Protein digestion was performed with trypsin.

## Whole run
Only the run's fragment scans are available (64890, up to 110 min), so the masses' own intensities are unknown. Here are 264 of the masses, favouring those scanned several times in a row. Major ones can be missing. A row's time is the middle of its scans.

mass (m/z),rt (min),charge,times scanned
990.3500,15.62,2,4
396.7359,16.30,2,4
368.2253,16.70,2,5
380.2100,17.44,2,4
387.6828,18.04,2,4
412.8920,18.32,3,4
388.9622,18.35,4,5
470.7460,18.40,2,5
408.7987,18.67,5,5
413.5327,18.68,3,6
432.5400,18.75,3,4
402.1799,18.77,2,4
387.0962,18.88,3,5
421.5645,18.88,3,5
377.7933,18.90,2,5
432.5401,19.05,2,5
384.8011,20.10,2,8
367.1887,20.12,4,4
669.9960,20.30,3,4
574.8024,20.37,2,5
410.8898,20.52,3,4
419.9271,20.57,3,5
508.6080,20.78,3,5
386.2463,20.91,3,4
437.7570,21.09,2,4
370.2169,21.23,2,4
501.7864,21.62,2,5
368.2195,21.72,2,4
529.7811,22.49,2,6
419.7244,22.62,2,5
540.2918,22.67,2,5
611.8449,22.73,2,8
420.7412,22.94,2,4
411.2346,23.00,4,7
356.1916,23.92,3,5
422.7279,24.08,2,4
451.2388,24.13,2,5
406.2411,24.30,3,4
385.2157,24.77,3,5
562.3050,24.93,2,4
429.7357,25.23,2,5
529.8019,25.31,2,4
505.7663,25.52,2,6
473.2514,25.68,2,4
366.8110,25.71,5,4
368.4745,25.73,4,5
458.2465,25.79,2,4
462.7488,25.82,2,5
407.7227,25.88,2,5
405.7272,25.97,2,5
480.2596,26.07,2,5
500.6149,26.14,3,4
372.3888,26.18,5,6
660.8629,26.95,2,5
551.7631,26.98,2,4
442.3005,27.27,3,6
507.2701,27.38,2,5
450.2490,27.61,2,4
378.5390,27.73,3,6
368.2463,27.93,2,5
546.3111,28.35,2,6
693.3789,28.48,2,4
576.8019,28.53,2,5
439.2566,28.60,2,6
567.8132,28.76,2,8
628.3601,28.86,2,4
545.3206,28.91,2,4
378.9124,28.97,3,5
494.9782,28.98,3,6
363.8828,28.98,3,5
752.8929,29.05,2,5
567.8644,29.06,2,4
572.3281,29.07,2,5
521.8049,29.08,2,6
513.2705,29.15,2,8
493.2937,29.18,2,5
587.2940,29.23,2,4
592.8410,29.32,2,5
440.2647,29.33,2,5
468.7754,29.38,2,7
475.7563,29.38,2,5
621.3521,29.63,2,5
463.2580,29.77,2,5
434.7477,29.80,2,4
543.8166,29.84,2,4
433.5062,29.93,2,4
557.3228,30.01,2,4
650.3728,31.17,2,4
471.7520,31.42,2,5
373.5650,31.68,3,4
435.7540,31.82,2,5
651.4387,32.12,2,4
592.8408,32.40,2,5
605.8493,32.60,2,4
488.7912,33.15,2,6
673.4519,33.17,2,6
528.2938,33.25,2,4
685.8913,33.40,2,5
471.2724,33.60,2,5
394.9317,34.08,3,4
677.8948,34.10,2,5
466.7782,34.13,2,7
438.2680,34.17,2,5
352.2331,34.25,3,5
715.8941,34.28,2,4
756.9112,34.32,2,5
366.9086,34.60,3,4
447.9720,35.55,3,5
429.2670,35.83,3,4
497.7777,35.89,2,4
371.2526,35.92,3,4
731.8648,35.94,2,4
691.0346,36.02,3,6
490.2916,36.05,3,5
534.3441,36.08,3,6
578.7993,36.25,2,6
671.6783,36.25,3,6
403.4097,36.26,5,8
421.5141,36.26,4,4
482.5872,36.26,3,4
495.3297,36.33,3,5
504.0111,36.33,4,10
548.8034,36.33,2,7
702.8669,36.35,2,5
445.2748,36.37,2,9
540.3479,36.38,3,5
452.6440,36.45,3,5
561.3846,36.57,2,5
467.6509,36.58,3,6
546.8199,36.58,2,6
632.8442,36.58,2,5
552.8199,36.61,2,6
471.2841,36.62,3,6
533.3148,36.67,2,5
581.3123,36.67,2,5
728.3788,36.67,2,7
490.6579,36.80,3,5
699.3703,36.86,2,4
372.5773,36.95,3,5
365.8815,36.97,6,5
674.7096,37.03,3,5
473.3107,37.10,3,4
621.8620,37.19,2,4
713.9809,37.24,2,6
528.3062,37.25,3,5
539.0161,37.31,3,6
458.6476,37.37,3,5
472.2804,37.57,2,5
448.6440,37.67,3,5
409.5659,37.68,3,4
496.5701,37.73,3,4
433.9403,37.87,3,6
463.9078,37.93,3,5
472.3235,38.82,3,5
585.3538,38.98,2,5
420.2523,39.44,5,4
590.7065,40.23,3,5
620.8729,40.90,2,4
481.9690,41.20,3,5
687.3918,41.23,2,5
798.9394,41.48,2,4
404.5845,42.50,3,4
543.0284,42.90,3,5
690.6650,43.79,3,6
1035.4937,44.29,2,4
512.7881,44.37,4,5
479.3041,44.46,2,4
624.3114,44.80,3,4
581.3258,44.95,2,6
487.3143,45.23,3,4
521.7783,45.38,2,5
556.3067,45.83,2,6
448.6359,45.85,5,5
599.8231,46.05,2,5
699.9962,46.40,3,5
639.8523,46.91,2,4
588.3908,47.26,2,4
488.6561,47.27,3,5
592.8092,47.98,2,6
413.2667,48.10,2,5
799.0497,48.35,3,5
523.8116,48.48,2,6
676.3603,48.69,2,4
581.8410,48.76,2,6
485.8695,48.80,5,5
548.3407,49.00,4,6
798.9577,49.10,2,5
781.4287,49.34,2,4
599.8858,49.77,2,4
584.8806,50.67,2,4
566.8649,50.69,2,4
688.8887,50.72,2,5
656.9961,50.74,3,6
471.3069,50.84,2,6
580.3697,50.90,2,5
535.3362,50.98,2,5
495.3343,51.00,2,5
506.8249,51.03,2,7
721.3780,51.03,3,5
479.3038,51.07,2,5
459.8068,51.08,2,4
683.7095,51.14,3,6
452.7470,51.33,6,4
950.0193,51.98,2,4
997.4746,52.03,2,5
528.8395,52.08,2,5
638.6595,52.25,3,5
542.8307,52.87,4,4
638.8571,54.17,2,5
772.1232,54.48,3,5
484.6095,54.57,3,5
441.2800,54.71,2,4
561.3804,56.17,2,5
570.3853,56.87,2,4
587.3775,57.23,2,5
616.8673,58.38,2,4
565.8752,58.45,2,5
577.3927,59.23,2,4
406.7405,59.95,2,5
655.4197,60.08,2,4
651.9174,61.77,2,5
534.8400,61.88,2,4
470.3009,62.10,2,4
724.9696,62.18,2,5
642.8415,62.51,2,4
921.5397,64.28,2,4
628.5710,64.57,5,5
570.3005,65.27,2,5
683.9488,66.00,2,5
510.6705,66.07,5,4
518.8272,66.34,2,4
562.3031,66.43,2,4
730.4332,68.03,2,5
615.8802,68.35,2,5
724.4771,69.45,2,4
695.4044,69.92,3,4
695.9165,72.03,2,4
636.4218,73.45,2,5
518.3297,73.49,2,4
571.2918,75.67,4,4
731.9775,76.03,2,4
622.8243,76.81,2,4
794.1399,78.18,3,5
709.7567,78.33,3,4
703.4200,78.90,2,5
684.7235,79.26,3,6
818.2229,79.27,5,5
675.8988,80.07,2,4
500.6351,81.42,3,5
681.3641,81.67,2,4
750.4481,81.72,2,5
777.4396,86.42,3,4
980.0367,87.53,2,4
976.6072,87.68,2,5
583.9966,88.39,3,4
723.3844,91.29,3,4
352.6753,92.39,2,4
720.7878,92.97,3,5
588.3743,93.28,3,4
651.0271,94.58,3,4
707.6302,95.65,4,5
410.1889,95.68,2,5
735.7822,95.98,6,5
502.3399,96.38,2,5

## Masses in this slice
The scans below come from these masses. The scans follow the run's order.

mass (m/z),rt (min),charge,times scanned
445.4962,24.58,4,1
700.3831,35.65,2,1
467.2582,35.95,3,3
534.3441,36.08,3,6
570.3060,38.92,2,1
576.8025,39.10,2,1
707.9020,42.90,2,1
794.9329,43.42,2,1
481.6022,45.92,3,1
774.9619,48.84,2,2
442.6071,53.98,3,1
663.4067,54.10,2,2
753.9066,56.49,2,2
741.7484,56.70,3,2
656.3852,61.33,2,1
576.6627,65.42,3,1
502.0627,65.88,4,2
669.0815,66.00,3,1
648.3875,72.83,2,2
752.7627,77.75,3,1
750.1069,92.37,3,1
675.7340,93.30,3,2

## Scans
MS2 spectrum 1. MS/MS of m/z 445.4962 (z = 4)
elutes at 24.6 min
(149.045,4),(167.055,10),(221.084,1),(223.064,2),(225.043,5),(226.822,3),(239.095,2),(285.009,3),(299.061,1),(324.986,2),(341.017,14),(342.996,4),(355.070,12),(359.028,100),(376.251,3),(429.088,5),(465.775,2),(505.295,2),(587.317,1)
Top candidate: [+304.2071]-AETNEHDRAK[+304.2071] (confidence 90%)
Peak labels:
(149.045,4) <?>,(167.055,10) <?>,(221.084,1) <?>,(223.064,2) <?>,(225.043,5) <?>,(226.822,3) <y3^3>,(239.095,2) <?>,(285.009,3) <?>,(299.061,1) <?>,(324.986,2) <?>,(341.017,14) <?>,(342.996,4) <?>,(355.070,12) <?>,(359.028,100) <?>,(376.251,3) <b1>,(429.088,5) <?>,(465.775,2) <y5^2>,(505.295,2) <b2>,(587.317,1) <y7^2>

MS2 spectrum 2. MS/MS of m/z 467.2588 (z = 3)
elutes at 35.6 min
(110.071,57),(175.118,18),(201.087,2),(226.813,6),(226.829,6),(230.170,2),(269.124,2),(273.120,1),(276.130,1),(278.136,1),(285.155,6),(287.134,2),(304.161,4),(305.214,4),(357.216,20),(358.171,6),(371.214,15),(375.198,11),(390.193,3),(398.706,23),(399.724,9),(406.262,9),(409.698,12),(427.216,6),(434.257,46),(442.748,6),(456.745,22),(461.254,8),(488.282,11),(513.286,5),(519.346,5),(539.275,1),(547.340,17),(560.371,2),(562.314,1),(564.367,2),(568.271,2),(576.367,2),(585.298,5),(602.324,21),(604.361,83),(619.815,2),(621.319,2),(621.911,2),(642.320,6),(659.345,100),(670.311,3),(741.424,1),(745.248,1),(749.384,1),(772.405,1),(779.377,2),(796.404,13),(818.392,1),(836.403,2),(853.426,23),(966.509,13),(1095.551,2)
Top candidate: [+304.2071]-EIGHGNLAER (confidence 99%)
Peak labels:
(110.071,57) <immonium H>,(175.118,18) <y1>,(201.087,2) <internal-AE>,(226.813,6) <?>,(226.829,6) <?>,(230.170,2) <?>,(269.124,2) <?>,(273.120,1) <?>,(276.130,1) <?>,(278.136,1) <?>,(285.155,6) <internal-GNL>,(287.134,2) <y2-NH3>,(304.161,4) <y2>,(305.214,4) <intact tag>,(357.216,20) <?>,(358.171,6) <y3-NH3>,(371.214,15) <b4^2>,(375.198,11) <y3>,(390.193,3) <y7-NH3^2>,(398.706,23) <y7^2>,(399.724,9) <b5^2>,(406.262,9) <a1>,(409.698,12) <?>,(427.216,6) <y8^2>,(434.257,46) <b1>,(442.748,6) <?>,(456.745,22) <b6^2>,(461.254,8) <parent-H2O^3>,(488.282,11) <y4>,(513.286,5) <b7^2>,(519.346,5) <a2>,(539.275,1) <?>,(547.340,17) <b2>,(560.371,2) <?>,(562.314,1) <?>,(564.367,2) <?>,(568.271,2) <?>,(576.367,2) <a3>,(585.298,5) <y5-NH3>,(602.324,21) <y5>,(604.361,83) <b3>,(619.815,2) <?>,(621.319,2) <?>,(621.911,2) <?>,(642.320,6) <y6-NH3>,(659.345,100) <y6>,(670.311,3) <?>,(741.424,1) <b4>,(745.248,1) <?>,(749.384,1) <?>,(772.405,1) <?>,(779.377,2) <y7-NH3>,(796.404,13) <y7>,(818.392,1) <?>,(836.403,2) <y8-NH3>,(853.426,23) <y8>,(966.509,13) <y9>,(1095.551,2) <?>

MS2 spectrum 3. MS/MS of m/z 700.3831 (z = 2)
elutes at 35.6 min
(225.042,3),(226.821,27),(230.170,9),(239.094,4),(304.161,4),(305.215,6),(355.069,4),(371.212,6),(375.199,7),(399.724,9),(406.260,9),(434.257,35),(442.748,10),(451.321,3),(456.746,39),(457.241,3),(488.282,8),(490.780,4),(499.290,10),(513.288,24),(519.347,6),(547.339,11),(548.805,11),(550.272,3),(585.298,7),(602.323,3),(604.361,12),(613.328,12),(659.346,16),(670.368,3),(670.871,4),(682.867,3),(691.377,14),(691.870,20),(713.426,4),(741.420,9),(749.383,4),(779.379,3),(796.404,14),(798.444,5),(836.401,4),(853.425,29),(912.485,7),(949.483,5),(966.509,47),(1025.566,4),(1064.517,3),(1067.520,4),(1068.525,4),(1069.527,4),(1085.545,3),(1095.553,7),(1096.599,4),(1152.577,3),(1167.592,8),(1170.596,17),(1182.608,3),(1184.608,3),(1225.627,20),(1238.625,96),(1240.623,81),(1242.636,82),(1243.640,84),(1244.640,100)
Same neutral mass as scan 2, at another charge and at about the same time. Recurring here: scan 2's y2, y3, y4, y5, y6, y7, y8 and y9.
Top candidate: [+304.2071]-EIGHGNLAER (confidence 99%)
Peak labels:
(225.042,3) <?>,(226.821,27) <?>,(230.170,9) <?>,(239.094,4) <?>,(304.161,4) <y2>,(305.215,6) <intact tag>,(355.069,4) <?>,(371.212,6) <?>,(375.199,7) <y3>,(399.724,9) <b5^2>,(406.260,9) <a1>,(434.257,35) <b1>,(442.748,10) <?>,(451.321,3) <?>,(456.746,39) <b6^2>,(457.241,3) <?>,(488.282,8) <y4>,(490.780,4) <?>,(499.290,10) <?>,(513.288,24) <b7^2>,(519.347,6) <a2>,(547.339,11) <b2>,(548.805,11) <b8^2>,(550.272,3) <?>,(585.298,7) <y5-NH3>,(602.323,3) <y5>,(604.361,12) <b3>,(613.328,12) <b9^2>,(659.346,16) <y6>,(670.368,3) <?>,(670.871,4) <?>,(682.867,3) <?>,(691.377,14) <parent-H2O^2>,(691.870,20) <parent-NH3^2>,(713.426,4) <a4>,(741.420,9) <b4>,(749.383,4) <?>,(779.379,3) <y7-NH3>,(796.404,14) <y7>,(798.444,5) <b5>,(836.401,4) <y8-NH3>,(853.425,29) <y8>,(912.485,7) <b6>,(949.483,5) <y9-NH3>,(966.509,47) <y9>,(1025.566,4) <b7>,(1064.517,3) <?>,(1067.520,4) <?>,(1068.525,4) <?>,(1069.527,4) <?>,(1085.545,3) <?>,(1095.553,7) <?>,(1096.599,4) <b8>,(1152.577,3) <?>,(1167.592,8) <?>,(1170.596,17) <?>,(1182.608,3) <?>,(1184.608,3) <?>,(1225.627,20) <?>,(1238.625,96) <?>,(1240.623,81) <?>,(1242.636,82) <?>,(1243.640,84) <?>,(1244.640,100) <?>

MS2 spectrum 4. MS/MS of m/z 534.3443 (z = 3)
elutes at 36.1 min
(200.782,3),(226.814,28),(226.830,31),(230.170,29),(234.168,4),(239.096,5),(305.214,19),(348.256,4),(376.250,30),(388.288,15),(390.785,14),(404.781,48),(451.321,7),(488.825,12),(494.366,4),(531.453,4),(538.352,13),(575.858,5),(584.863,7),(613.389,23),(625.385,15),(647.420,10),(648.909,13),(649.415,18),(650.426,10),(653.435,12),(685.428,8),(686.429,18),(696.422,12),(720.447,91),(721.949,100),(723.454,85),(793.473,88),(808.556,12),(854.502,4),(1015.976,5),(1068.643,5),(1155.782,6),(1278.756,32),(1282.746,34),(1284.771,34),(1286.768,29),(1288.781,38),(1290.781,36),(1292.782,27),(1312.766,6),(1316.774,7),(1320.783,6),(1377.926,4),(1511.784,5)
Top candidate: [+304.2071]-AK[+304.2071]PASSK[+304.2071] (confidence 99%)
Peak labels:
(200.782,3) <?>,(226.814,28) <?>,(226.830,31) <?>,(230.170,29) <?>,(234.168,4) <?>,(239.096,5) <?>,(305.214,19) <intact tag>,(348.256,4) <a1>,(376.250,30) <b1>,(388.288,15) <?>,(390.785,14) <?>,(404.781,48) <b2^2>,(451.321,7) <y1>,(488.825,12) <b4^2>,(494.366,4) <?>,(531.453,4) <?>,(538.352,13) <y2>,(575.858,5) <b6^2>,(584.863,7) <?>,(613.389,23) <y6^2>,(625.385,15) <y3>,(647.420,10) <?>,(648.909,13) <?>,(649.415,18) <?>,(650.426,10) <?>,(653.435,12) <?>,(685.428,8) <?>,(686.429,18) <?>,(696.422,12) <y4>,(720.447,91) <?>,(721.949,100) <?>,(723.454,85) <?>,(793.473,88) <y5>,(808.556,12) <b2>,(854.502,4) <?>,(1015.976,5) <?>,(1068.643,5) <?>,(1155.782,6) <?>,(1278.756,32) <?>,(1282.746,34) <?>,(1284.771,34) <?>,(1286.768,29) <?>,(1288.781,38) <?>,(1290.781,36) <?>,(1292.782,27) <?>,(1312.766,6) <?>,(1316.774,7) <?>,(1320.783,6) <?>,(1377.926,4) <?>,(1511.784,5) <?>

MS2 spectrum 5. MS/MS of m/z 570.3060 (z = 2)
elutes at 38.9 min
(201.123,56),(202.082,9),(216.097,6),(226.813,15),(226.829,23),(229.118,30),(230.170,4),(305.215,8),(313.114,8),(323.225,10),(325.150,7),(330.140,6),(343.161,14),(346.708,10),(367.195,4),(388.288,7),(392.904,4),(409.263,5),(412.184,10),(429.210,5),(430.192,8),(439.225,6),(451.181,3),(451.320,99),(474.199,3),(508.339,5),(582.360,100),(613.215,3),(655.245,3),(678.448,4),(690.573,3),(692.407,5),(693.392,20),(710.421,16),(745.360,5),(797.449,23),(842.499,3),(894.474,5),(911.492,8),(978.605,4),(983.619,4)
Top candidate: DLNSQMK[+304.2071] (confidence 99%)
Peak labels:
(201.123,56) <a2>,(202.082,9) <internal-NS>,(216.097,6) <internal-SQ>,(226.813,15) <?>,(226.829,23) <?>,(229.118,30) <b2>,(230.170,4) <?>,(305.215,8) <intact tag>,(313.114,8) <?>,(323.225,10) <?>,(325.150,7) <b3-H2O>,(330.140,6) <internal-NSQ>,(343.161,14) <b3>,(346.708,10) <?>,(367.195,4) <?>,(388.288,7) <?>,(392.904,4) <?>,(409.263,5) <?>,(412.184,10) <b4-H2O>,(429.210,5) <?>,(430.192,8) <b4>,(439.225,6) <?>,(451.181,3) <?>,(451.320,99) <y1>,(474.199,3) <?>,(508.339,5) <?>,(582.360,100) <y2>,(613.215,3) <?>,(655.245,3) <?>,(678.448,4) <?>,(690.573,3) <?>,(692.407,5) <y3-H2O>,(693.392,20) <y3-NH3>,(710.421,16) <y3>,(745.360,5) <?>,(797.449,23) <y4>,(842.499,3) <?>,(894.474,5) <y5-NH3>,(911.492,8) <y5>,(978.605,4) <?>,(983.619,4) <?>

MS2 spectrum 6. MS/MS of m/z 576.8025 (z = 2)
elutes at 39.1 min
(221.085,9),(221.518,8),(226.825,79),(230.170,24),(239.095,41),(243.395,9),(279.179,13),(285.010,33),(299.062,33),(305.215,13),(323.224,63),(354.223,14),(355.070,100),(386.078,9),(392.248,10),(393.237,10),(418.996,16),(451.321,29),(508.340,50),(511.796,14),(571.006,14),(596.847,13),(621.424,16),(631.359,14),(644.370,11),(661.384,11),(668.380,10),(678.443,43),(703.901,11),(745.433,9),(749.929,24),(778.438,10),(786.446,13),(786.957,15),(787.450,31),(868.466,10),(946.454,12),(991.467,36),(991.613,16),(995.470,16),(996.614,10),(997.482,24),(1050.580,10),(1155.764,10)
Top candidate: not identified

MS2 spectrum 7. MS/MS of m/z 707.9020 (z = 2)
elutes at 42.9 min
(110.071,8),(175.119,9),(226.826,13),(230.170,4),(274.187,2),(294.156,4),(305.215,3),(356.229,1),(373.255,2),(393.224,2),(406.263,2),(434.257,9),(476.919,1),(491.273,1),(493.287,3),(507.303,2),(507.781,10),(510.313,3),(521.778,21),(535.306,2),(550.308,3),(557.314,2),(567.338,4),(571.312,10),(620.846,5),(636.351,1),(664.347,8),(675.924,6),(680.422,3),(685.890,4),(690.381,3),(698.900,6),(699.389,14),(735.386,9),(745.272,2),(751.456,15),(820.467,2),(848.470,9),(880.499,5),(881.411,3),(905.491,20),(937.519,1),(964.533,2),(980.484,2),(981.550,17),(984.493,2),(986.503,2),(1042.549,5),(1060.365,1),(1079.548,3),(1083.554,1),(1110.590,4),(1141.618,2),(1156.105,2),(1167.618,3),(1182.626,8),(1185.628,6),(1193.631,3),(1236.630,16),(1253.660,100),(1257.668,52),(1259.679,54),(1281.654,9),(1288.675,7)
Top candidate: [+304.2071]-ETEAIGHVVR (confidence 99%)
Peak labels:
(110.071,8) <immonium H>,(175.119,9) <y1>,(226.826,13) <?>,(230.170,4) <?>,(274.187,2) <y2>,(294.156,4) <internal-GHV>,(305.215,3) <intact tag>,(356.229,1) <y3-NH3>,(373.255,2) <y3>,(393.224,2) <internal-GHVV>,(406.263,2) <a1>,(434.257,9) <b1>,(476.919,1) <?>,(491.273,1) <y9^2>,(493.287,3) <y4-NH3>,(507.303,2) <?>,(507.781,10) <?>,(510.313,3) <y4>,(521.778,21) <b7^2>,(535.306,2) <b2>,(550.308,3) <y5-NH3>,(557.314,2) <?>,(567.338,4) <y5>,(571.312,10) <b8^2>,(620.846,5) <b9^2>,(636.351,1) <a3>,(664.347,8) <b3>,(675.924,6) <?>,(680.422,3) <y6>,(685.890,4) <?>,(690.381,3) <?>,(698.900,6) <parent-H2O^2>,(699.389,14) <parent-NH3^2>,(735.386,9) <b4>,(745.272,2) <?>,(751.456,15) <y7>,(820.467,2) <a5>,(848.470,9) <b5>,(880.499,5) <y8>,(881.411,3) <?>,(905.491,20) <b6>,(937.519,1) <?>,(964.533,2) <?>,(980.484,2) <?>,(981.550,17) <y9>,(984.493,2) <?>,(986.503,2) <?>,(1042.549,5) <b7>,(1060.365,1) <?>,(1079.548,3) <?>,(1083.554,1) <?>,(1110.590,4) <?>,(1141.618,2) <b8>,(1156.105,2) <?>,(1167.618,3) <?>,(1182.626,8) <?>,(1185.628,6) <?>,(1193.631,3) <?>,(1236.630,16) <?>,(1253.660,100) <?>,(1257.668,52) <?>,(1259.679,54) <?>,(1281.654,9) <?>,(1288.675,7) <?>

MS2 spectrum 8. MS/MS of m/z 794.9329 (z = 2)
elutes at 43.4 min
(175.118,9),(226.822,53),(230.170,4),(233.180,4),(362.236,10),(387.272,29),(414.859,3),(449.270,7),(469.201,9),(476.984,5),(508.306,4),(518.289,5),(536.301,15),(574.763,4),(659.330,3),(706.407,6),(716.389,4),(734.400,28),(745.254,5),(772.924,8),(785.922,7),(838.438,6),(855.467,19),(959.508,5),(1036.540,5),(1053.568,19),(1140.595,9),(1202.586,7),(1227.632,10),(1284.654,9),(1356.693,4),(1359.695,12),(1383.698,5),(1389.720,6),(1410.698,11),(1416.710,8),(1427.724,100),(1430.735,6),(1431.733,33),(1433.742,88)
Top candidate: [+304.2071]-GSSPTPQQDLVR (confidence 99%)
Peak labels:
(175.118,9) <y1>,(226.822,53) <?>,(230.170,4) <?>,(233.180,4) <?>,(362.236,10) <b1>,(387.272,29) <y3>,(414.859,3) <?>,(449.270,7) <b2>,(469.201,9) <internal-PQQD>,(476.984,5) <?>,(508.306,4) <a3>,(518.289,5) <b3-H2O>,(536.301,15) <b3>,(574.763,4) <?>,(659.330,3) <?>,(706.407,6) <a5>,(716.389,4) <b5-H2O>,(734.400,28) <b5>,(745.254,5) <?>,(772.924,8) <?>,(785.922,7) <parent-H2O^2>,(838.438,6) <y7-NH3>,(855.467,19) <y7>,(959.508,5) <b7>,(1036.540,5) <y9-NH3>,(1053.568,19) <y9>,(1140.595,9) <y10>,(1202.586,7) <b9>,(1227.632,10) <y11>,(1284.654,9) <?>,(1356.693,4) <?>,(1359.695,12) <?>,(1383.698,5) <?>,(1389.720,6) <?>,(1410.698,11) <?>,(1416.710,8) <?>,(1427.724,100) <?>,(1430.735,6) <?>,(1431.733,33) <?>,(1433.742,88) <?>

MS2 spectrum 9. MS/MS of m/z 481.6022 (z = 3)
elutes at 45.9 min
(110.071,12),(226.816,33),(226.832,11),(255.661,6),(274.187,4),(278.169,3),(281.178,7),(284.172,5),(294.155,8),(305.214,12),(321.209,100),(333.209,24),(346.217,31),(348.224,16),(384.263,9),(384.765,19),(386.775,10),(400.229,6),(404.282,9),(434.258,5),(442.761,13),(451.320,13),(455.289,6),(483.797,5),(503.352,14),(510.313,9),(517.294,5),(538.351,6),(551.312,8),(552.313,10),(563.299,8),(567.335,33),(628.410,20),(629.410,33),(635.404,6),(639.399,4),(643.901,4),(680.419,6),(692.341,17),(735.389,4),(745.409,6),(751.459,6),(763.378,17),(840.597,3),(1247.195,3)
Against scan 7, this peptide measures about 28.00 Da heavier. The peaks in common include that scan's b1, y2, y4, y5, y6 and y7. Shifted by that mass: that scan's b2 to 563.299, b3 to 692.341, b4 to 763.378.
Top candidate: [+304.2071]-ET[+27.9949]EAIGHVVR (confidence 90%)
Peak labels:
(110.071,12) <immonium H>,(226.816,33) <?>,(226.832,11) <?>,(255.661,6) <y4^2>,(274.187,4) <y2>,(278.169,3) <?>,(281.178,7) <?>,(284.172,5) <y5^2>,(294.155,8) <internal-GHV>,(305.214,12) <intact tag>,(321.209,100) <?>,(333.209,24) <?>,(346.217,31) <?>,(348.224,16) <?>,(384.263,9) <?>,(384.765,19) <?>,(386.775,10) <?>,(400.229,6) <?>,(404.282,9) <?>,(434.258,5) <b1>,(442.761,13) <?>,(451.320,13) <?>,(455.289,6) <?>,(483.797,5) <?>,(503.352,14) <?>,(510.313,9) <y4>,(517.294,5) <?>,(538.351,6) <?>,(551.312,8) <?>,(552.313,10) <?>,(563.299,8) <b2>,(567.335,33) <y5>,(628.410,20) <?>,(629.410,33) <?>,(635.404,6) <?>,(639.399,4) <?>,(643.901,4) <?>,(680.419,6) <y6>,(692.341,17) <b3>,(735.389,4) <?>,(745.409,6) <?>,(751.459,6) <y7>,(763.378,17) <b4>,(840.597,3) <?>,(1247.195,3) <?>

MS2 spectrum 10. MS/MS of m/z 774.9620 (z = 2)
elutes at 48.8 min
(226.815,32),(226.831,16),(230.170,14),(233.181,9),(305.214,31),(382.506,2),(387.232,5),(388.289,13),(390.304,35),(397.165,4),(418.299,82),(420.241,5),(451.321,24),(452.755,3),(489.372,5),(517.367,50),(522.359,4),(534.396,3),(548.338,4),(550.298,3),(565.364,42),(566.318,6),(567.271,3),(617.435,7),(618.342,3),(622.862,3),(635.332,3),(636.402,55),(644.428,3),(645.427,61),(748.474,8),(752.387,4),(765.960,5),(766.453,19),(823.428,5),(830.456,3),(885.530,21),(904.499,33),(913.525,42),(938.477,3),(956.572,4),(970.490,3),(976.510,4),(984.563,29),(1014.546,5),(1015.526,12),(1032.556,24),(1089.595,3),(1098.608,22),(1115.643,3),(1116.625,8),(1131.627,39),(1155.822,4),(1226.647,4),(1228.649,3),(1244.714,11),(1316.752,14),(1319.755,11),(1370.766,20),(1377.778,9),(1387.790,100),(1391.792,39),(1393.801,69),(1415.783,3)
Top candidate: [+304.2071]-IVQMHANK[+304.2071] (confidence 99%)
Peak labels:
(226.815,32) <?>,(226.831,16) <?>,(230.170,14) <?>,(233.181,9) <?>,(305.214,31) <intact tag>,(382.506,2) <?>,(387.232,5) <y4^2>,(388.289,13) <?>,(390.304,35) <a1>,(397.165,4) <internal-QMH>,(418.299,82) <b1>,(420.241,5) <?>,(451.321,24) <y1>,(452.755,3) <y5^2>,(489.372,5) <a2>,(517.367,50) <b2>,(522.359,4) <?>,(534.396,3) <?>,(548.338,4) <y2-NH3>,(550.298,3) <?>,(565.364,42) <y2>,(566.318,6) <y7^2>,(567.271,3) <?>,(617.435,7) <a3>,(618.342,3) <?>,(622.862,3) <?>,(635.332,3) <?>,(636.402,55) <y3>,(644.428,3) <?>,(645.427,61) <b3>,(748.474,8) <?>,(752.387,4) <?>,(765.960,5) <parent-H2O^2>,(766.453,19) <parent-NH3^2>,(823.428,5) <?>,(830.456,3) <?>,(885.530,21) <a5>,(904.499,33) <y5>,(913.525,42) <b5>,(938.477,3) <?>,(956.572,4) <a6>,(970.490,3) <?>,(976.510,4) <?>,(984.563,29) <b6>,(1014.546,5) <?>,(1015.526,12) <y6-NH3>,(1032.556,24) <y6>,(1089.595,3) <?>,(1098.608,22) <b7>,(1115.643,3) <?>,(1116.625,8) <?>,(1131.627,39) <y7>,(1155.822,4) <?>,(1226.647,4) <?>,(1228.649,3) <?>,(1244.714,11) <?>,(1316.752,14) <?>,(1319.755,11) <?>,(1370.766,20) <?>,(1377.778,9) <?>,(1387.790,100) <?>,(1391.792,39) <?>,(1393.801,69) <?>,(1415.783,3) <?>

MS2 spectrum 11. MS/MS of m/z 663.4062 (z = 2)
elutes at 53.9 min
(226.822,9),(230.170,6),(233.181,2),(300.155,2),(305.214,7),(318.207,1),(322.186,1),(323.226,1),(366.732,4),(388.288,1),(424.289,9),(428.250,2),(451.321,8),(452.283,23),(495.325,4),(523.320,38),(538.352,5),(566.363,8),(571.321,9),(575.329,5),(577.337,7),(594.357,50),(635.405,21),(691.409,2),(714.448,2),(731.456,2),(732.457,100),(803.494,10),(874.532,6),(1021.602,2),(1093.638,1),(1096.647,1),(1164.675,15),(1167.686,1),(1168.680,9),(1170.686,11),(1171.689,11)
Top candidate: [+304.2071]-FAAPPSK[+304.2071] (confidence 99%)
Peak labels:
(226.822,9) <?>,(230.170,6) <?>,(233.181,2) <?>,(300.155,2) <?>,(305.214,7) <intact tag>,(318.207,1) <?>,(322.186,1) <?>,(323.226,1) <?>,(366.732,4) <y4^2>,(388.288,1) <?>,(424.289,9) <a1>,(428.250,2) <?>,(451.321,8) <y1>,(452.283,23) <b1>,(495.325,4) <a2>,(523.320,38) <b2>,(538.352,5) <y2>,(566.363,8) <a3>,(571.321,9) <?>,(575.329,5) <?>,(577.337,7) <?>,(594.357,50) <b3>,(635.405,21) <y3>,(691.409,2) <b4>,(714.448,2) <y4-H2O>,(731.456,2) <?>,(732.457,100) <y4>,(803.494,10) <y5>,(874.532,6) <y6>,(1021.602,2) <?>,(1093.638,1) <?>,(1096.647,1) <?>,(1164.675,15) <?>,(1167.686,1) <?>,(1168.680,9) <?>,(1170.686,11) <?>,(1171.689,11) <?>

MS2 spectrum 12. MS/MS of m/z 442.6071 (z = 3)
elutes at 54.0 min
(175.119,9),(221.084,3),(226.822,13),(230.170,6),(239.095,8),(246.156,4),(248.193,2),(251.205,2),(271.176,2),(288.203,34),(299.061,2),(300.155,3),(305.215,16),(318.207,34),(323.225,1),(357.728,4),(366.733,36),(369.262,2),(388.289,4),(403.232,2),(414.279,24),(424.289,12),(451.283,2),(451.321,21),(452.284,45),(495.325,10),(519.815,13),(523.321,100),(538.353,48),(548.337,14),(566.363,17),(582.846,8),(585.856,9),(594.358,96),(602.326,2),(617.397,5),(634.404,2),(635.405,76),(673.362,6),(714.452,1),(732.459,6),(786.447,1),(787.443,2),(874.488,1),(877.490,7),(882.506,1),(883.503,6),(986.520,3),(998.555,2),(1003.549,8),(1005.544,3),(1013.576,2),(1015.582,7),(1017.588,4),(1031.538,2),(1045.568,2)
Same neutral mass as scan 11, in a different charge state and at about the same time. Recurring here: that scan's b1, b2, b3, y1, y2, y3, y4 and y4^2.
Top candidate: [+304.2071]-FAAPPSK[+304.2071] (confidence 99%)
Peak labels:
(175.119,9) <?>,(221.084,3) <?>,(226.822,13) <?>,(230.170,6) <?>,(239.095,8) <?>,(246.156,4) <?>,(248.193,2) <?>,(251.205,2) <?>,(271.176,2) <?>,(288.203,34) <?>,(299.061,2) <?>,(300.155,3) <?>,(305.215,16) <intact tag>,(318.207,34) <y3^2>,(323.225,1) <?>,(357.728,4) <y4-H2O^2>,(366.733,36) <y4^2>,(369.262,2) <?>,(388.289,4) <?>,(403.232,2) <?>,(414.279,24) <?>,(424.289,12) <a1>,(451.283,2) <?>,(451.321,21) <y1>,(452.284,45) <b1>,(495.325,10) <a2>,(519.815,13) <?>,(523.321,100) <b2>,(538.353,48) <y2>,(548.337,14) <?>,(566.363,17) <a3>,(582.846,8) <?>,(585.856,9) <?>,(594.358,96) <b3>,(602.326,2) <?>,(617.397,5) <y3-H2O>,(634.404,2) <?>,(635.405,76) <y3>,(673.362,6) <?>,(714.452,1) <y4-H2O>,(732.459,6) <y4>,(786.447,1) <?>,(787.443,2) <?>,(874.488,1) <?>,(877.490,7) <?>,(882.506,1) <?>,(883.503,6) <?>,(986.520,3) <?>,(998.555,2) <?>,(1003.549,8) <?>,(1005.544,3) <?>,(1013.576,2) <?>,(1015.582,7) <?>,(1017.588,4) <?>,(1031.538,2) <?>,(1045.568,2) <?>

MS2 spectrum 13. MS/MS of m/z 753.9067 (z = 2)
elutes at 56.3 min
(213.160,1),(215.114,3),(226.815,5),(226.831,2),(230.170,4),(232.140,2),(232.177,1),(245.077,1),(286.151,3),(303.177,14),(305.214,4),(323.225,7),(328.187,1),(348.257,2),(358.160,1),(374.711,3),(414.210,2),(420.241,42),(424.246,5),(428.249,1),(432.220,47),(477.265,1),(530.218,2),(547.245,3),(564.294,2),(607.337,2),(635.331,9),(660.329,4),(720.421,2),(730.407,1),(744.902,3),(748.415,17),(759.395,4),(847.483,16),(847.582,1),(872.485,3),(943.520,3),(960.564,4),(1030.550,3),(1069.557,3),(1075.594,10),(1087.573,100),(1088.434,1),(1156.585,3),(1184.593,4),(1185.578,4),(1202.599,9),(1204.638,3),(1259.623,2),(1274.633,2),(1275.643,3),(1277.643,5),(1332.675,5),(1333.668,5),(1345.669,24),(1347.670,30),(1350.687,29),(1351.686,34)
Top candidate: [+304.2071]-N[+0.9840]GSALVIDEAGR (confidence 99%)
Peak labels:
(213.160,1) <internal-LV>,(215.114,3) <y2-NH3>,(226.815,5) <?>,(226.831,2) <?>,(230.170,4) <?>,(232.140,2) <y2>,(232.177,1) <?>,(245.077,1) <internal-DE>,(286.151,3) <y3-NH3>,(303.177,14) <y3>,(305.214,4) <intact tag>,(323.225,7) <?>,(328.187,1) <internal-VID>,(348.257,2) <?>,(358.160,1) <internal-IDE>,(374.711,3) <?>,(414.210,2) <y4-H2O>,(420.241,42) <b1>,(424.246,5) <?>,(428.249,1) <?>,(432.220,47) <y4>,(477.265,1) <b2>,(530.218,2) <y5-NH3>,(547.245,3) <y5>,(564.294,2) <b3>,(607.337,2) <a4>,(635.331,9) <b4>,(660.329,4) <y6>,(720.421,2) <a5>,(730.407,1) <b5-H2O>,(744.902,3) <parent-H2O^2>,(748.415,17) <b5>,(759.395,4) <y7>,(847.483,16) <b6>,(847.582,1) <?>,(872.485,3) <y8>,(943.520,3) <y9>,(960.564,4) <b7>,(1030.550,3) <y10>,(1069.557,3) <y11-H2O>,(1075.594,10) <b8>,(1087.573,100) <y11>,(1088.434,1) <?>,(1156.585,3) <?>,(1184.593,4) <?>,(1185.578,4) <?>,(1202.599,9) <?>,(1204.638,3) <b9>,(1259.623,2) <?>,(1274.633,2) <?>,(1275.643,3) <?>,(1277.643,5) <?>,(1332.675,5) <?>,(1333.668,5) <?>,(1345.669,24) <?>,(1347.670,30) <?>,(1350.687,29) <?>,(1351.686,34) <?>

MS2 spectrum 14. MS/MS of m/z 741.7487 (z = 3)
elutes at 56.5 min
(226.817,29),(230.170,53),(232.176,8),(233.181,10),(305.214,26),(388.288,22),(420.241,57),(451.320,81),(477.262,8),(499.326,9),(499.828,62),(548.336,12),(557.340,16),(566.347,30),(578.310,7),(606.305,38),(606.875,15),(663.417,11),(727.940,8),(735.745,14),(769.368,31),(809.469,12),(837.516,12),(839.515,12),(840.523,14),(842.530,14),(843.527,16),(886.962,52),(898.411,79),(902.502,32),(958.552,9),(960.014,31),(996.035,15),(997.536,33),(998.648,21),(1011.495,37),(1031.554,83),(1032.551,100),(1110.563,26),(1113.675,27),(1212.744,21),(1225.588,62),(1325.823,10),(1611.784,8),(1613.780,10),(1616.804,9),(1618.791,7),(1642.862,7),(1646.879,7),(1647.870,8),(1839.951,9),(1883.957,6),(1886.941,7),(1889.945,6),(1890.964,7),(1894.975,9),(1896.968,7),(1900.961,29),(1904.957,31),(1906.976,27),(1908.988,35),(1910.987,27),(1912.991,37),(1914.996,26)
Top candidate: [+304.2071]-DGEYEIVDK[+304.2071]DK[+304.2071] (confidence 99%)
Peak labels:
(226.817,29) <?>,(230.170,53) <?>,(232.176,8) <?>,(233.181,10) <?>,(305.214,26) <intact tag>,(388.288,22) <?>,(420.241,57) <b1>,(451.320,81) <y1>,(477.262,8) <b2>,(499.326,9) <?>,(499.828,62) <y3^2>,(548.336,12) <y2-H2O>,(557.340,16) <y4^2>,(566.347,30) <y2>,(578.310,7) <a3>,(606.305,38) <b3>,(606.875,15) <y5^2>,(663.417,11) <y6^2>,(727.940,8) <y7^2>,(735.745,14) <parent-H2O^3>,(769.368,31) <b4>,(809.469,12) <y8^2>,(837.516,12) <?>,(839.515,12) <?>,(840.523,14) <?>,(842.530,14) <?>,(843.527,16) <?>,(886.962,52) <b10^2>,(898.411,79) <b5>,(902.502,32) <y10^2>,(958.552,9) <?>,(960.014,31) <?>,(996.035,15) <?>,(997.536,33) <?>,(998.648,21) <y3>,(1011.495,37) <b6>,(1031.554,83) <?>,(1032.551,100) <?>,(1110.563,26) <b7>,(1113.675,27) <y4>,(1212.744,21) <y5>,(1225.588,62) <b8>,(1325.823,10) <y6>,(1611.784,8) <?>,(1613.780,10) <?>,(1616.804,9) <?>,(1618.791,7) <?>,(1642.862,7) <?>,(1646.879,7) <?>,(1647.870,8) <?>,(1839.951,9) <?>,(1883.957,6) <?>,(1886.941,7) <?>,(1889.945,6) <?>,(1890.964,7) <?>,(1894.975,9) <?>,(1896.968,7) <?>,(1900.961,29) <?>,(1904.957,31) <?>,(1906.976,27) <?>,(1908.988,35) <?>,(1910.987,27) <?>,(1912.991,37) <?>,(1914.996,26) <?>

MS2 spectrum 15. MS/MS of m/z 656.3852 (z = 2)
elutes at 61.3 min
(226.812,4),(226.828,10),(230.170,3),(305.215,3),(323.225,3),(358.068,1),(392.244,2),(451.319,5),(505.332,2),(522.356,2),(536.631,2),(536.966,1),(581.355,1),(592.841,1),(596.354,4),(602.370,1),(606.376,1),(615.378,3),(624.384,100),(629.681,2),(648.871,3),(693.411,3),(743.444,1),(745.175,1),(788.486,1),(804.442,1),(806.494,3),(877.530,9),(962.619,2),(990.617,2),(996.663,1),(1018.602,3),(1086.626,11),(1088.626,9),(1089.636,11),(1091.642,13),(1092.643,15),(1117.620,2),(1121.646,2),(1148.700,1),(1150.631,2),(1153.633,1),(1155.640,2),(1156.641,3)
Top candidate: [+304.2071]-SITSLAIM[+15.9949]R (confidence 55%); or [+304.2071]-SITSLALM[+15.9949]R (confidence 35%)
Peak labels for the leading candidate:
(226.812,4) <?>,(226.828,10) <?>,(230.170,3) <?>,(305.215,3) <intact tag>,(323.225,3) <?>,(358.068,1) <?>,(392.244,2) <b1>,(451.319,5) <?>,(505.332,2) <b2>,(522.356,2) <?>,(536.631,2) <?>,(536.966,1) <?>,(581.355,1) <?>,(592.841,1) <?>,(596.354,4) <?>,(602.370,1) <?>,(606.376,1) <b3>,(615.378,3) <?>,(624.384,100) <parent-CH4SO^2>,(629.681,2) <?>,(648.871,3) <?>,(693.411,3) <b4>,(743.444,1) <y7-CH4SO>,(745.175,1) <?>,(788.486,1) <b5-H2O>,(804.442,1) <?>,(806.494,3) <b5>,(877.530,9) <b6>,(962.619,2) <a7>,(990.617,2) <b7>,(996.663,1) <?>,(1018.602,3) <?>,(1086.626,11) <?>,(1088.626,9) <?>,(1089.636,11) <?>,(1091.642,13) <?>,(1092.643,15) <?>,(1117.620,2) <?>,(1121.646,2) <?>,(1148.700,1) <?>,(1150.631,2) <?>,(1153.633,1) <?>,(1155.640,2) <?>,(1156.641,3) <?>

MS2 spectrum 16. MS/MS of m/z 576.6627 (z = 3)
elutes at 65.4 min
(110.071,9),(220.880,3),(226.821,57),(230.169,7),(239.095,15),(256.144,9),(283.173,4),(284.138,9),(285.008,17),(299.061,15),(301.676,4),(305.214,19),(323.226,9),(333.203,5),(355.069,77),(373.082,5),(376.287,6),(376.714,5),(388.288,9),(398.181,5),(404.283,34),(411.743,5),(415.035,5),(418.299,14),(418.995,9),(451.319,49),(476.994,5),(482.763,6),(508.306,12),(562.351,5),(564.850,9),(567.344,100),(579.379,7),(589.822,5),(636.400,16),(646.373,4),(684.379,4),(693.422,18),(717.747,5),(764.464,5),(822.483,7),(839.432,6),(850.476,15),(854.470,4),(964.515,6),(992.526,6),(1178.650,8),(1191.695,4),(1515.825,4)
Top candidate: [+304.2071]-VYPWNAGGQK[+304.2071] (confidence 99%)
Peak labels:
(110.071,9) <?>,(220.880,3) <?>,(226.821,57) <?>,(230.169,7) <?>,(239.095,15) <?>,(256.144,9) <?>,(283.173,4) <?>,(284.138,9) <?>,(285.008,17) <?>,(299.061,15) <?>,(301.676,4) <?>,(305.214,19) <intact tag>,(323.226,9) <?>,(333.203,5) <?>,(355.069,77) <?>,(373.082,5) <?>,(376.287,6) <a1>,(376.714,5) <?>,(388.288,9) <?>,(398.181,5) <internal-PWN>,(404.283,34) <b1>,(411.743,5) <?>,(415.035,5) <?>,(418.299,14) <?>,(418.995,9) <?>,(451.319,49) <y1>,(476.994,5) <?>,(482.763,6) <?>,(508.306,12) <?>,(562.351,5) <y2-NH3>,(564.850,9) <?>,(567.344,100) <b2>,(579.379,7) <y2>,(589.822,5) <?>,(636.400,16) <y3>,(646.373,4) <?>,(684.379,4) <?>,(693.422,18) <y4>,(717.747,5) <?>,(764.464,5) <y5>,(822.483,7) <a4>,(839.432,6) <?>,(850.476,15) <b4>,(854.470,4) <?>,(964.515,6) <b5>,(992.526,6) <?>,(1178.650,8) <?>,(1191.695,4) <?>,(1515.825,4) <?>

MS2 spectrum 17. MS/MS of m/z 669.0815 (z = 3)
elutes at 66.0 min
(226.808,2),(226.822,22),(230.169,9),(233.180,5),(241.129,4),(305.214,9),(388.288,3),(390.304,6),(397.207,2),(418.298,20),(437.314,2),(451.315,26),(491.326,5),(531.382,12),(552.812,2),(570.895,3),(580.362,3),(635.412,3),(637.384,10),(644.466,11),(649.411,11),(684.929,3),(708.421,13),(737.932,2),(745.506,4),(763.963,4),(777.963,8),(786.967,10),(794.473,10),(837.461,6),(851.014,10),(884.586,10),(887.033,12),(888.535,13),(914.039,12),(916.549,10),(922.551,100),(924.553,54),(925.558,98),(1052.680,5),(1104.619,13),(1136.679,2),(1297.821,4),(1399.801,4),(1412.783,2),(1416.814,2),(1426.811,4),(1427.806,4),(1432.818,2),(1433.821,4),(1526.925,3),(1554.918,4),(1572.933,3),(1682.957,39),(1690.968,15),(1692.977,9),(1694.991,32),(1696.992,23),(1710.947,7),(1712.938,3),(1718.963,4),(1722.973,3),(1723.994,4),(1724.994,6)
Top candidate: [+304.2071]-ILLTRPAVEAGEK[+304.2071] (confidence 99%)
Peak labels:
(226.808,2) <?>,(226.822,22) <?>,(230.169,9) <?>,(233.180,5) <?>,(241.129,4) <?>,(305.214,9) <intact tag>,(388.288,3) <?>,(390.304,6) <a1>,(397.207,2) <internal-PAVE>,(418.298,20) <b1>,(437.314,2) <?>,(451.315,26) <?>,(491.326,5) <b6-NH3^2>,(531.382,12) <b2>,(552.812,2) <y8^2>,(570.895,3) <?>,(580.362,3) <y2>,(635.412,3) <?>,(637.384,10) <y3>,(644.466,11) <b3>,(649.411,11) <b9^2>,(684.929,3) <b10^2>,(708.421,13) <y4>,(737.932,2) <y11^2>,(745.506,4) <?>,(763.963,4) <?>,(777.963,8) <b12^2>,(786.967,10) <?>,(794.473,10) <y12^2>,(837.461,6) <y5>,(851.014,10) <?>,(884.586,10) <b5-NH3>,(887.033,12) <?>,(888.535,13) <?>,(914.039,12) <?>,(916.549,10) <?>,(922.551,100) <?>,(924.553,54) <?>,(925.558,98) <?>,(1052.680,5) <b7-NH3>,(1104.619,13) <y8>,(1136.679,2) <?>,(1297.821,4) <b9>,(1399.801,4) <?>,(1412.783,2) <?>,(1416.814,2) <?>,(1426.811,4) <?>,(1427.806,4) <?>,(1432.818,2) <?>,(1433.821,4) <?>,(1526.925,3) <a12>,(1554.918,4) <b12>,(1572.933,3) <?>,(1682.957,39) <?>,(1690.968,15) <?>,(1692.977,9) <?>,(1694.991,32) <?>,(1696.992,23) <?>,(1710.947,7) <?>,(1712.938,3) <?>,(1718.963,4) <?>,(1722.973,3) <?>,(1723.994,4) <?>,(1724.994,6) <?>

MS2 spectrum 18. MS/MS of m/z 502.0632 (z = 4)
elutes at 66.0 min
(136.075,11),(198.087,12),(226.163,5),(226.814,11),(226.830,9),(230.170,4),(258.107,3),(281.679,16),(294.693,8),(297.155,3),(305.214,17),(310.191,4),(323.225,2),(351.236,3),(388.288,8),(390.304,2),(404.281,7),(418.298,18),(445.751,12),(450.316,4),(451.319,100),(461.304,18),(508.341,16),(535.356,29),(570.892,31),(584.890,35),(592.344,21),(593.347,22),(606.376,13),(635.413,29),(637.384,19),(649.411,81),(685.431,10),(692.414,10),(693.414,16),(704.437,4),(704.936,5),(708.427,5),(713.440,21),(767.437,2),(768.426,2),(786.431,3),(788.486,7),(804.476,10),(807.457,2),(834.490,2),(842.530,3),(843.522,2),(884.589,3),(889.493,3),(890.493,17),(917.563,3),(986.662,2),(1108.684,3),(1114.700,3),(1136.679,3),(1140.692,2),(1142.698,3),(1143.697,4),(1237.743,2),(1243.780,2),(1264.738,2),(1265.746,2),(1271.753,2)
Same neutral mass as scan 17, at another charge and at about the same time. Recurring here: scan 17's b1, b9^2, y3 and y4.
Top candidate: [+304.2071]-ILLTRPAVEAGEK[+304.2071] (confidence 99%)
Peak labels:
(136.075,11) <?>,(198.087,12) <?>,(226.163,5) <y1^2>,(226.814,11) <?>,(226.830,9) <?>,(230.170,4) <?>,(258.107,3) <internal-EAG>,(281.679,16) <y2-H2O^2>,(294.693,8) <?>,(297.155,3) <?>,(305.214,17) <intact tag>,(310.191,4) <y3-H2O^2>,(323.225,2) <?>,(351.236,3) <?>,(388.288,8) <?>,(390.304,2) <a1>,(404.281,7) <?>,(418.298,18) <b1>,(445.751,12) <?>,(450.316,4) <?>,(451.319,100) <y1>,(461.304,18) <?>,(508.341,16) <?>,(535.356,29) <b7^2>,(570.892,31) <?>,(584.890,35) <b8^2>,(592.344,21) <?>,(593.347,22) <?>,(606.376,13) <?>,(635.413,29) <?>,(637.384,19) <y3>,(649.411,81) <b9^2>,(685.431,10) <?>,(692.414,10) <?>,(693.414,16) <?>,(704.437,4) <b11-H2O^2>,(704.936,5) <b11-H2O^2 M+1>,(708.427,5) <y4>,(713.440,21) <b11^2>,(767.437,2) <?>,(768.426,2) <?>,(786.431,3) <?>,(788.486,7) <?>,(804.476,10) <?>,(807.457,2) <?>,(834.490,2) <?>,(842.530,3) <?>,(843.522,2) <?>,(884.589,3) <b5-NH3>,(889.493,3) <?>,(890.493,17) <?>,(917.563,3) <?>,(986.662,2) <?>,(1108.684,3) <?>,(1114.700,3) <?>,(1136.679,3) <?>,(1140.692,2) <?>,(1142.698,3) <?>,(1143.697,4) <?>,(1237.743,2) <?>,(1243.780,2) <?>,(1264.738,2) <?>,(1265.746,2) <?>,(1271.753,2) <?>

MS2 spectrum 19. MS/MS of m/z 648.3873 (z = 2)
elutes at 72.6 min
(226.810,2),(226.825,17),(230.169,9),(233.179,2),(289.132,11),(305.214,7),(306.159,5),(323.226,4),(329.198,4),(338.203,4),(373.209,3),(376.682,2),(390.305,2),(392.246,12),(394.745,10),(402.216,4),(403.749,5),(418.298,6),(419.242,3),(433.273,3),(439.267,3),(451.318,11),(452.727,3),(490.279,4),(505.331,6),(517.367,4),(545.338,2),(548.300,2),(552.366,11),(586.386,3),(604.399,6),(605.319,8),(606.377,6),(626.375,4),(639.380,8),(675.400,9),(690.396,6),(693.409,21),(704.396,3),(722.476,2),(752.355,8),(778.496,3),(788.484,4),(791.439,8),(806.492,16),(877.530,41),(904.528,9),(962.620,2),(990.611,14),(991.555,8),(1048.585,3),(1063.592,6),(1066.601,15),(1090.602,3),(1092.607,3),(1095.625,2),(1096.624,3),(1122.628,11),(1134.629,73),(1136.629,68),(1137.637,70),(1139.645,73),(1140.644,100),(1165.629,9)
Top candidate: [+304.2071]-SITSLAIMR (confidence 60%); or [+304.2071]-SITSLALMR (confidence 35%)
Peak labels for the leading candidate:
(226.810,2) <?>,(226.825,17) <?>,(230.169,9) <?>,(233.179,2) <?>,(289.132,11) <y2-NH3>,(305.214,7) <intact tag>,(306.159,5) <y2>,(323.226,4) <?>,(329.198,4) <?>,(338.203,4) <?>,(373.209,3) <internal-TSLA>,(376.682,2) <?>,(390.305,2) <?>,(392.246,12) <b1>,(394.745,10) <?>,(402.216,4) <y3-NH3>,(403.749,5) <?>,(418.298,6) <?>,(419.242,3) <y3>,(433.273,3) <?>,(439.267,3) <?>,(451.318,11) <?>,(452.727,3) <?>,(490.279,4) <y4>,(505.331,6) <b2>,(517.367,4) <?>,(545.338,2) <?>,(548.300,2) <?>,(552.366,11) <?>,(586.386,3) <?>,(604.399,6) <?>,(605.319,8) <?>,(606.377,6) <b3>,(626.375,4) <?>,(639.380,8) <parent-H2O^2>,(675.400,9) <b4-H2O>,(690.396,6) <y6>,(693.409,21) <b4>,(704.396,3) <?>,(722.476,2) <?>,(752.355,8) <?>,(778.496,3) <a5>,(788.484,4) <b5-H2O>,(791.439,8) <y7>,(806.492,16) <b5>,(877.530,41) <b6>,(904.528,9) <y8>,(962.620,2) <a7>,(990.611,14) <b7>,(991.555,8) <?>,(1048.585,3) <?>,(1063.592,6) <?>,(1066.601,15) <?>,(1090.602,3) <?>,(1092.607,3) <?>,(1095.625,2) <?>,(1096.624,3) <?>,(1122.628,11) <?>,(1134.629,73) <?>,(1136.629,68) <?>,(1137.637,70) <?>,(1139.645,73) <?>,(1140.644,100) <?>,(1165.629,9) <?>

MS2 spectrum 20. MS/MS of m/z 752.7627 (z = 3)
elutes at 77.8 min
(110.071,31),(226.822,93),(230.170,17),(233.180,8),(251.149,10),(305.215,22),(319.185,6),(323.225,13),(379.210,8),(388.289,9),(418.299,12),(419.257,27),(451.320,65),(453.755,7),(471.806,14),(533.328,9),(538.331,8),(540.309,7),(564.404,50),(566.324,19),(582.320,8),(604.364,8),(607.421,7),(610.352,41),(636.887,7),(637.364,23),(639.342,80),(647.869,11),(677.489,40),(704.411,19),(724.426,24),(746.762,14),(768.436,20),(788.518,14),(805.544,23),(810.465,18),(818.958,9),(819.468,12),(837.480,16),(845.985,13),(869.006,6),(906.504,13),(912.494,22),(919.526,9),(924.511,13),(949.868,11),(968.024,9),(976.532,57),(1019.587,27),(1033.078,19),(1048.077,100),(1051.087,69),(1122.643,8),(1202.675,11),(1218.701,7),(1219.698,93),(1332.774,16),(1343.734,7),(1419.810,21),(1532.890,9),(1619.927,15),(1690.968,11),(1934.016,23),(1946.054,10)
Top candidate: [+304.2071]-NFASLSLPGLSEERK[+304.2071] (confidence 99%)
Peak labels:
(110.071,31) <?>,(226.822,93) <?>,(230.170,17) <?>,(233.180,8) <?>,(251.149,10) <?>,(305.215,22) <intact tag>,(319.185,6) <?>,(323.225,13) <?>,(379.210,8) <?>,(388.289,9) <?>,(418.299,12) <?>,(419.257,27) <b1>,(451.320,65) <y1>,(453.755,7) <?>,(471.806,14) <?>,(533.328,9) <?>,(538.331,8) <a2>,(540.309,7) <?>,(564.404,50) <?>,(566.324,19) <b2>,(582.320,8) <?>,(604.364,8) <?>,(607.421,7) <y2>,(610.352,41) <y8^2>,(636.887,7) <?>,(637.364,23) <b3>,(639.342,80) <?>,(647.869,11) <?>,(677.489,40) <?>,(704.411,19) <?>,(724.426,24) <?>,(746.762,14) <parent-H2O^3>,(768.436,20) <?>,(788.518,14) <?>,(805.544,23) <?>,(810.465,18) <y12^2>,(818.958,9) <?>,(819.468,12) <b5-H2O>,(837.480,16) <b5>,(845.985,13) <y13^2>,(869.006,6) <?>,(906.504,13) <b6-H2O>,(912.494,22) <?>,(919.526,9) <y14^2>,(924.511,13) <b6>,(949.868,11) <?>,(968.024,9) <?>,(976.532,57) <?>,(1019.587,27) <b7-H2O>,(1033.078,19) <?>,(1048.077,100) <?>,(1051.087,69) <?>,(1122.643,8) <y7>,(1202.675,11) <y8-NH3>,(1218.701,7) <?>,(1219.698,93) <y8>,(1332.774,16) <y9>,(1343.734,7) <?>,(1419.810,21) <y10>,(1532.890,9) <y11>,(1619.927,15) <y12>,(1690.968,11) <y13>,(1934.016,23) <?>,(1946.054,10) <?>

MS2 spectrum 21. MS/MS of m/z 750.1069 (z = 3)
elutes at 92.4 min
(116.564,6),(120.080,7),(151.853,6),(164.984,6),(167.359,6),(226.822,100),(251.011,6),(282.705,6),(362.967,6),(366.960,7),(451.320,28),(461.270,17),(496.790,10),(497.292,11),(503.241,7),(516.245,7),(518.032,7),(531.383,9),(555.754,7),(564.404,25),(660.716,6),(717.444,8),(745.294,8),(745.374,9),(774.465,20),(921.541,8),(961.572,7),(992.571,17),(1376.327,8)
Top candidate: [+304.2071]-LIENFAIEYTSVLK[+304.2071] (confidence 90%)
Peak labels:
(116.564,6) <?>,(120.080,7) <immonium F>,(151.853,6) <?>,(164.984,6) <?>,(167.359,6) <?>,(226.822,100) <?>,(251.011,6) <?>,(282.705,6) <y2^2>,(362.967,6) <?>,(366.960,7) <?>,(451.320,28) <y1>,(461.270,17) <?>,(496.790,10) <?>,(497.292,11) <?>,(503.241,7) <?>,(516.245,7) <?>,(518.032,7) <?>,(531.383,9) <b2>,(555.754,7) <?>,(564.404,25) <y2>,(660.716,6) <?>,(717.444,8) <?>,(745.294,8) <?>,(745.374,9) <?>,(774.465,20) <b4>,(921.541,8) <b5>,(961.572,7) <?>,(992.571,17) <b6>,(1376.327,8) <?>

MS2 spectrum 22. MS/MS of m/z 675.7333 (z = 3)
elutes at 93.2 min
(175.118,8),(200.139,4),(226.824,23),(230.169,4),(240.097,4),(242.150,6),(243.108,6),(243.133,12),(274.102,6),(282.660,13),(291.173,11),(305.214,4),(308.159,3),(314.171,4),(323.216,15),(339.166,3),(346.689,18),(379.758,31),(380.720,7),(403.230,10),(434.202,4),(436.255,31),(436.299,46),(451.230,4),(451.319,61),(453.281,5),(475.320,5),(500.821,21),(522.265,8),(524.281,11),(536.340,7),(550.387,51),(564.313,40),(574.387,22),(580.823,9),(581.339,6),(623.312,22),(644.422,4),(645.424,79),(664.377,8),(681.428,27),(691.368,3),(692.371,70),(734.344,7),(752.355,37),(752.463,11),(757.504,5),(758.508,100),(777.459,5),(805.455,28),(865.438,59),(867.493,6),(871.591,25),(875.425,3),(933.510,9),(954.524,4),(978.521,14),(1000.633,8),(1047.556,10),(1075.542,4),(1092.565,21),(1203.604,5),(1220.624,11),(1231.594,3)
Top candidate: [+304.2071]-GLVALIEASDAMVK[+304.2071] (confidence 99%)
Peak labels:
(175.118,8) <?>,(200.139,4) <?>,(226.824,23) <?>,(230.169,4) <?>,(240.097,4) <?>,(242.150,6) <?>,(243.108,6) <?>,(243.133,12) <?>,(274.102,6) <internal-ASD>,(282.660,13) <?>,(291.173,11) <?>,(305.214,4) <intact tag>,(308.159,3) <?>,(314.171,4) <internal-IEA>,(323.216,15) <?>,(339.166,3) <?>,(346.689,18) <?>,(379.758,31) <?>,(380.720,7) <?>,(403.230,10) <?>,(434.202,4) <?>,(436.255,31) <?>,(436.299,46) <?>,(451.230,4) <?>,(451.319,61) <y1>,(453.281,5) <?>,(475.320,5) <b2>,(500.821,21) <?>,(522.265,8) <?>,(524.281,11) <?>,(536.340,7) <?>,(550.387,51) <y2>,(564.313,40) <?>,(574.387,22) <b3>,(580.823,9) <?>,(581.339,6) <?>,(623.312,22) <?>,(644.422,4) <?>,(645.424,79) <b4>,(664.377,8) <?>,(681.428,27) <y3>,(691.368,3) <?>,(692.371,70) <?>,(734.344,7) <?>,(752.355,37) <?>,(752.463,11) <y4>,(757.504,5) <?>,(758.508,100) <b5>,(777.459,5) <?>,(805.455,28) <?>,(865.438,59) <?>,(867.493,6) <y5>,(871.591,25) <b6>,(875.425,3) <?>,(933.510,9) <?>,(954.524,4) <y6>,(978.521,14) <?>,(1000.633,8) <b7>,(1047.556,10) <?>,(1075.542,4) <?>,(1092.565,21) <?>,(1203.604,5) <?>,(1220.624,11) <?>,(1231.594,3) <?>
Likely also present: [+304.2071]-MQQLQNIIETAFER, 3+, precursor 675.70. Ions: y1 175.118, y3 451.230, y4 522.265, b2 564.313, y5 623.312, b3 692.371, y6 752.355, b4 805.455, y7 865.438, b5 933.510, y8 978.521, b6 1047.556, y9 1092.565, y10 1220.624

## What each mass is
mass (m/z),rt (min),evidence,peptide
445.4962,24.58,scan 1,[+304.2071]-AETNEHDRAK[+304.2071]
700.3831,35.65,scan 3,[+304.2071]-EIGHGNLAER
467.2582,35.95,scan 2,[+304.2071]-EIGHGNLAER
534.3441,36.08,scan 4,[+304.2071]-AK[+304.2071]PASSK[+304.2071]
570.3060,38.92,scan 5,DLNSQMK[+304.2071]
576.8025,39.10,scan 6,not assigned
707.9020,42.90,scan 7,[+304.2071]-ETEAIGHVVR
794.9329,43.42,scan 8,[+304.2071]-GSSPTPQQDLVR
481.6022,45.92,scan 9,[+304.2071]-ET[+27.9949]EAIGHVVR
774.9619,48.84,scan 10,[+304.2071]-IVQMHANK[+304.2071]
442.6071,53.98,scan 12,[+304.2071]-FAAPPSK[+304.2071]
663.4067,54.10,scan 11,[+304.2071]-FAAPPSK[+304.2071]
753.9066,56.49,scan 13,[+304.2071]-N[+0.9840]GSALVIDEAGR
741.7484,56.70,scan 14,[+304.2071]-DGEYEIVDK[+304.2071]DK[+304.2071]
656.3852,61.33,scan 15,[+304.2071]-SITSLAIM[+15.9949]R (I or L uncertain)
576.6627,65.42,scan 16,[+304.2071]-VYPWNAGGQK[+304.2071]
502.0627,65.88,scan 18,[+304.2071]-ILLTRPAVEAGEK[+304.2071]
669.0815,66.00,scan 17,[+304.2071]-ILLTRPAVEAGEK[+304.2071]
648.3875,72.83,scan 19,[+304.2071]-SITSLAIMR (I or L uncertain)
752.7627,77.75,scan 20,[+304.2071]-NFASLSLPGLSEERK[+304.2071]
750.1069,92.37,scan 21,[+304.2071]-LIENFAIEYTSVLK[+304.2071]
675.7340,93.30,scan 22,[+304.2071]-GLVALIEASDAMVK[+304.2071]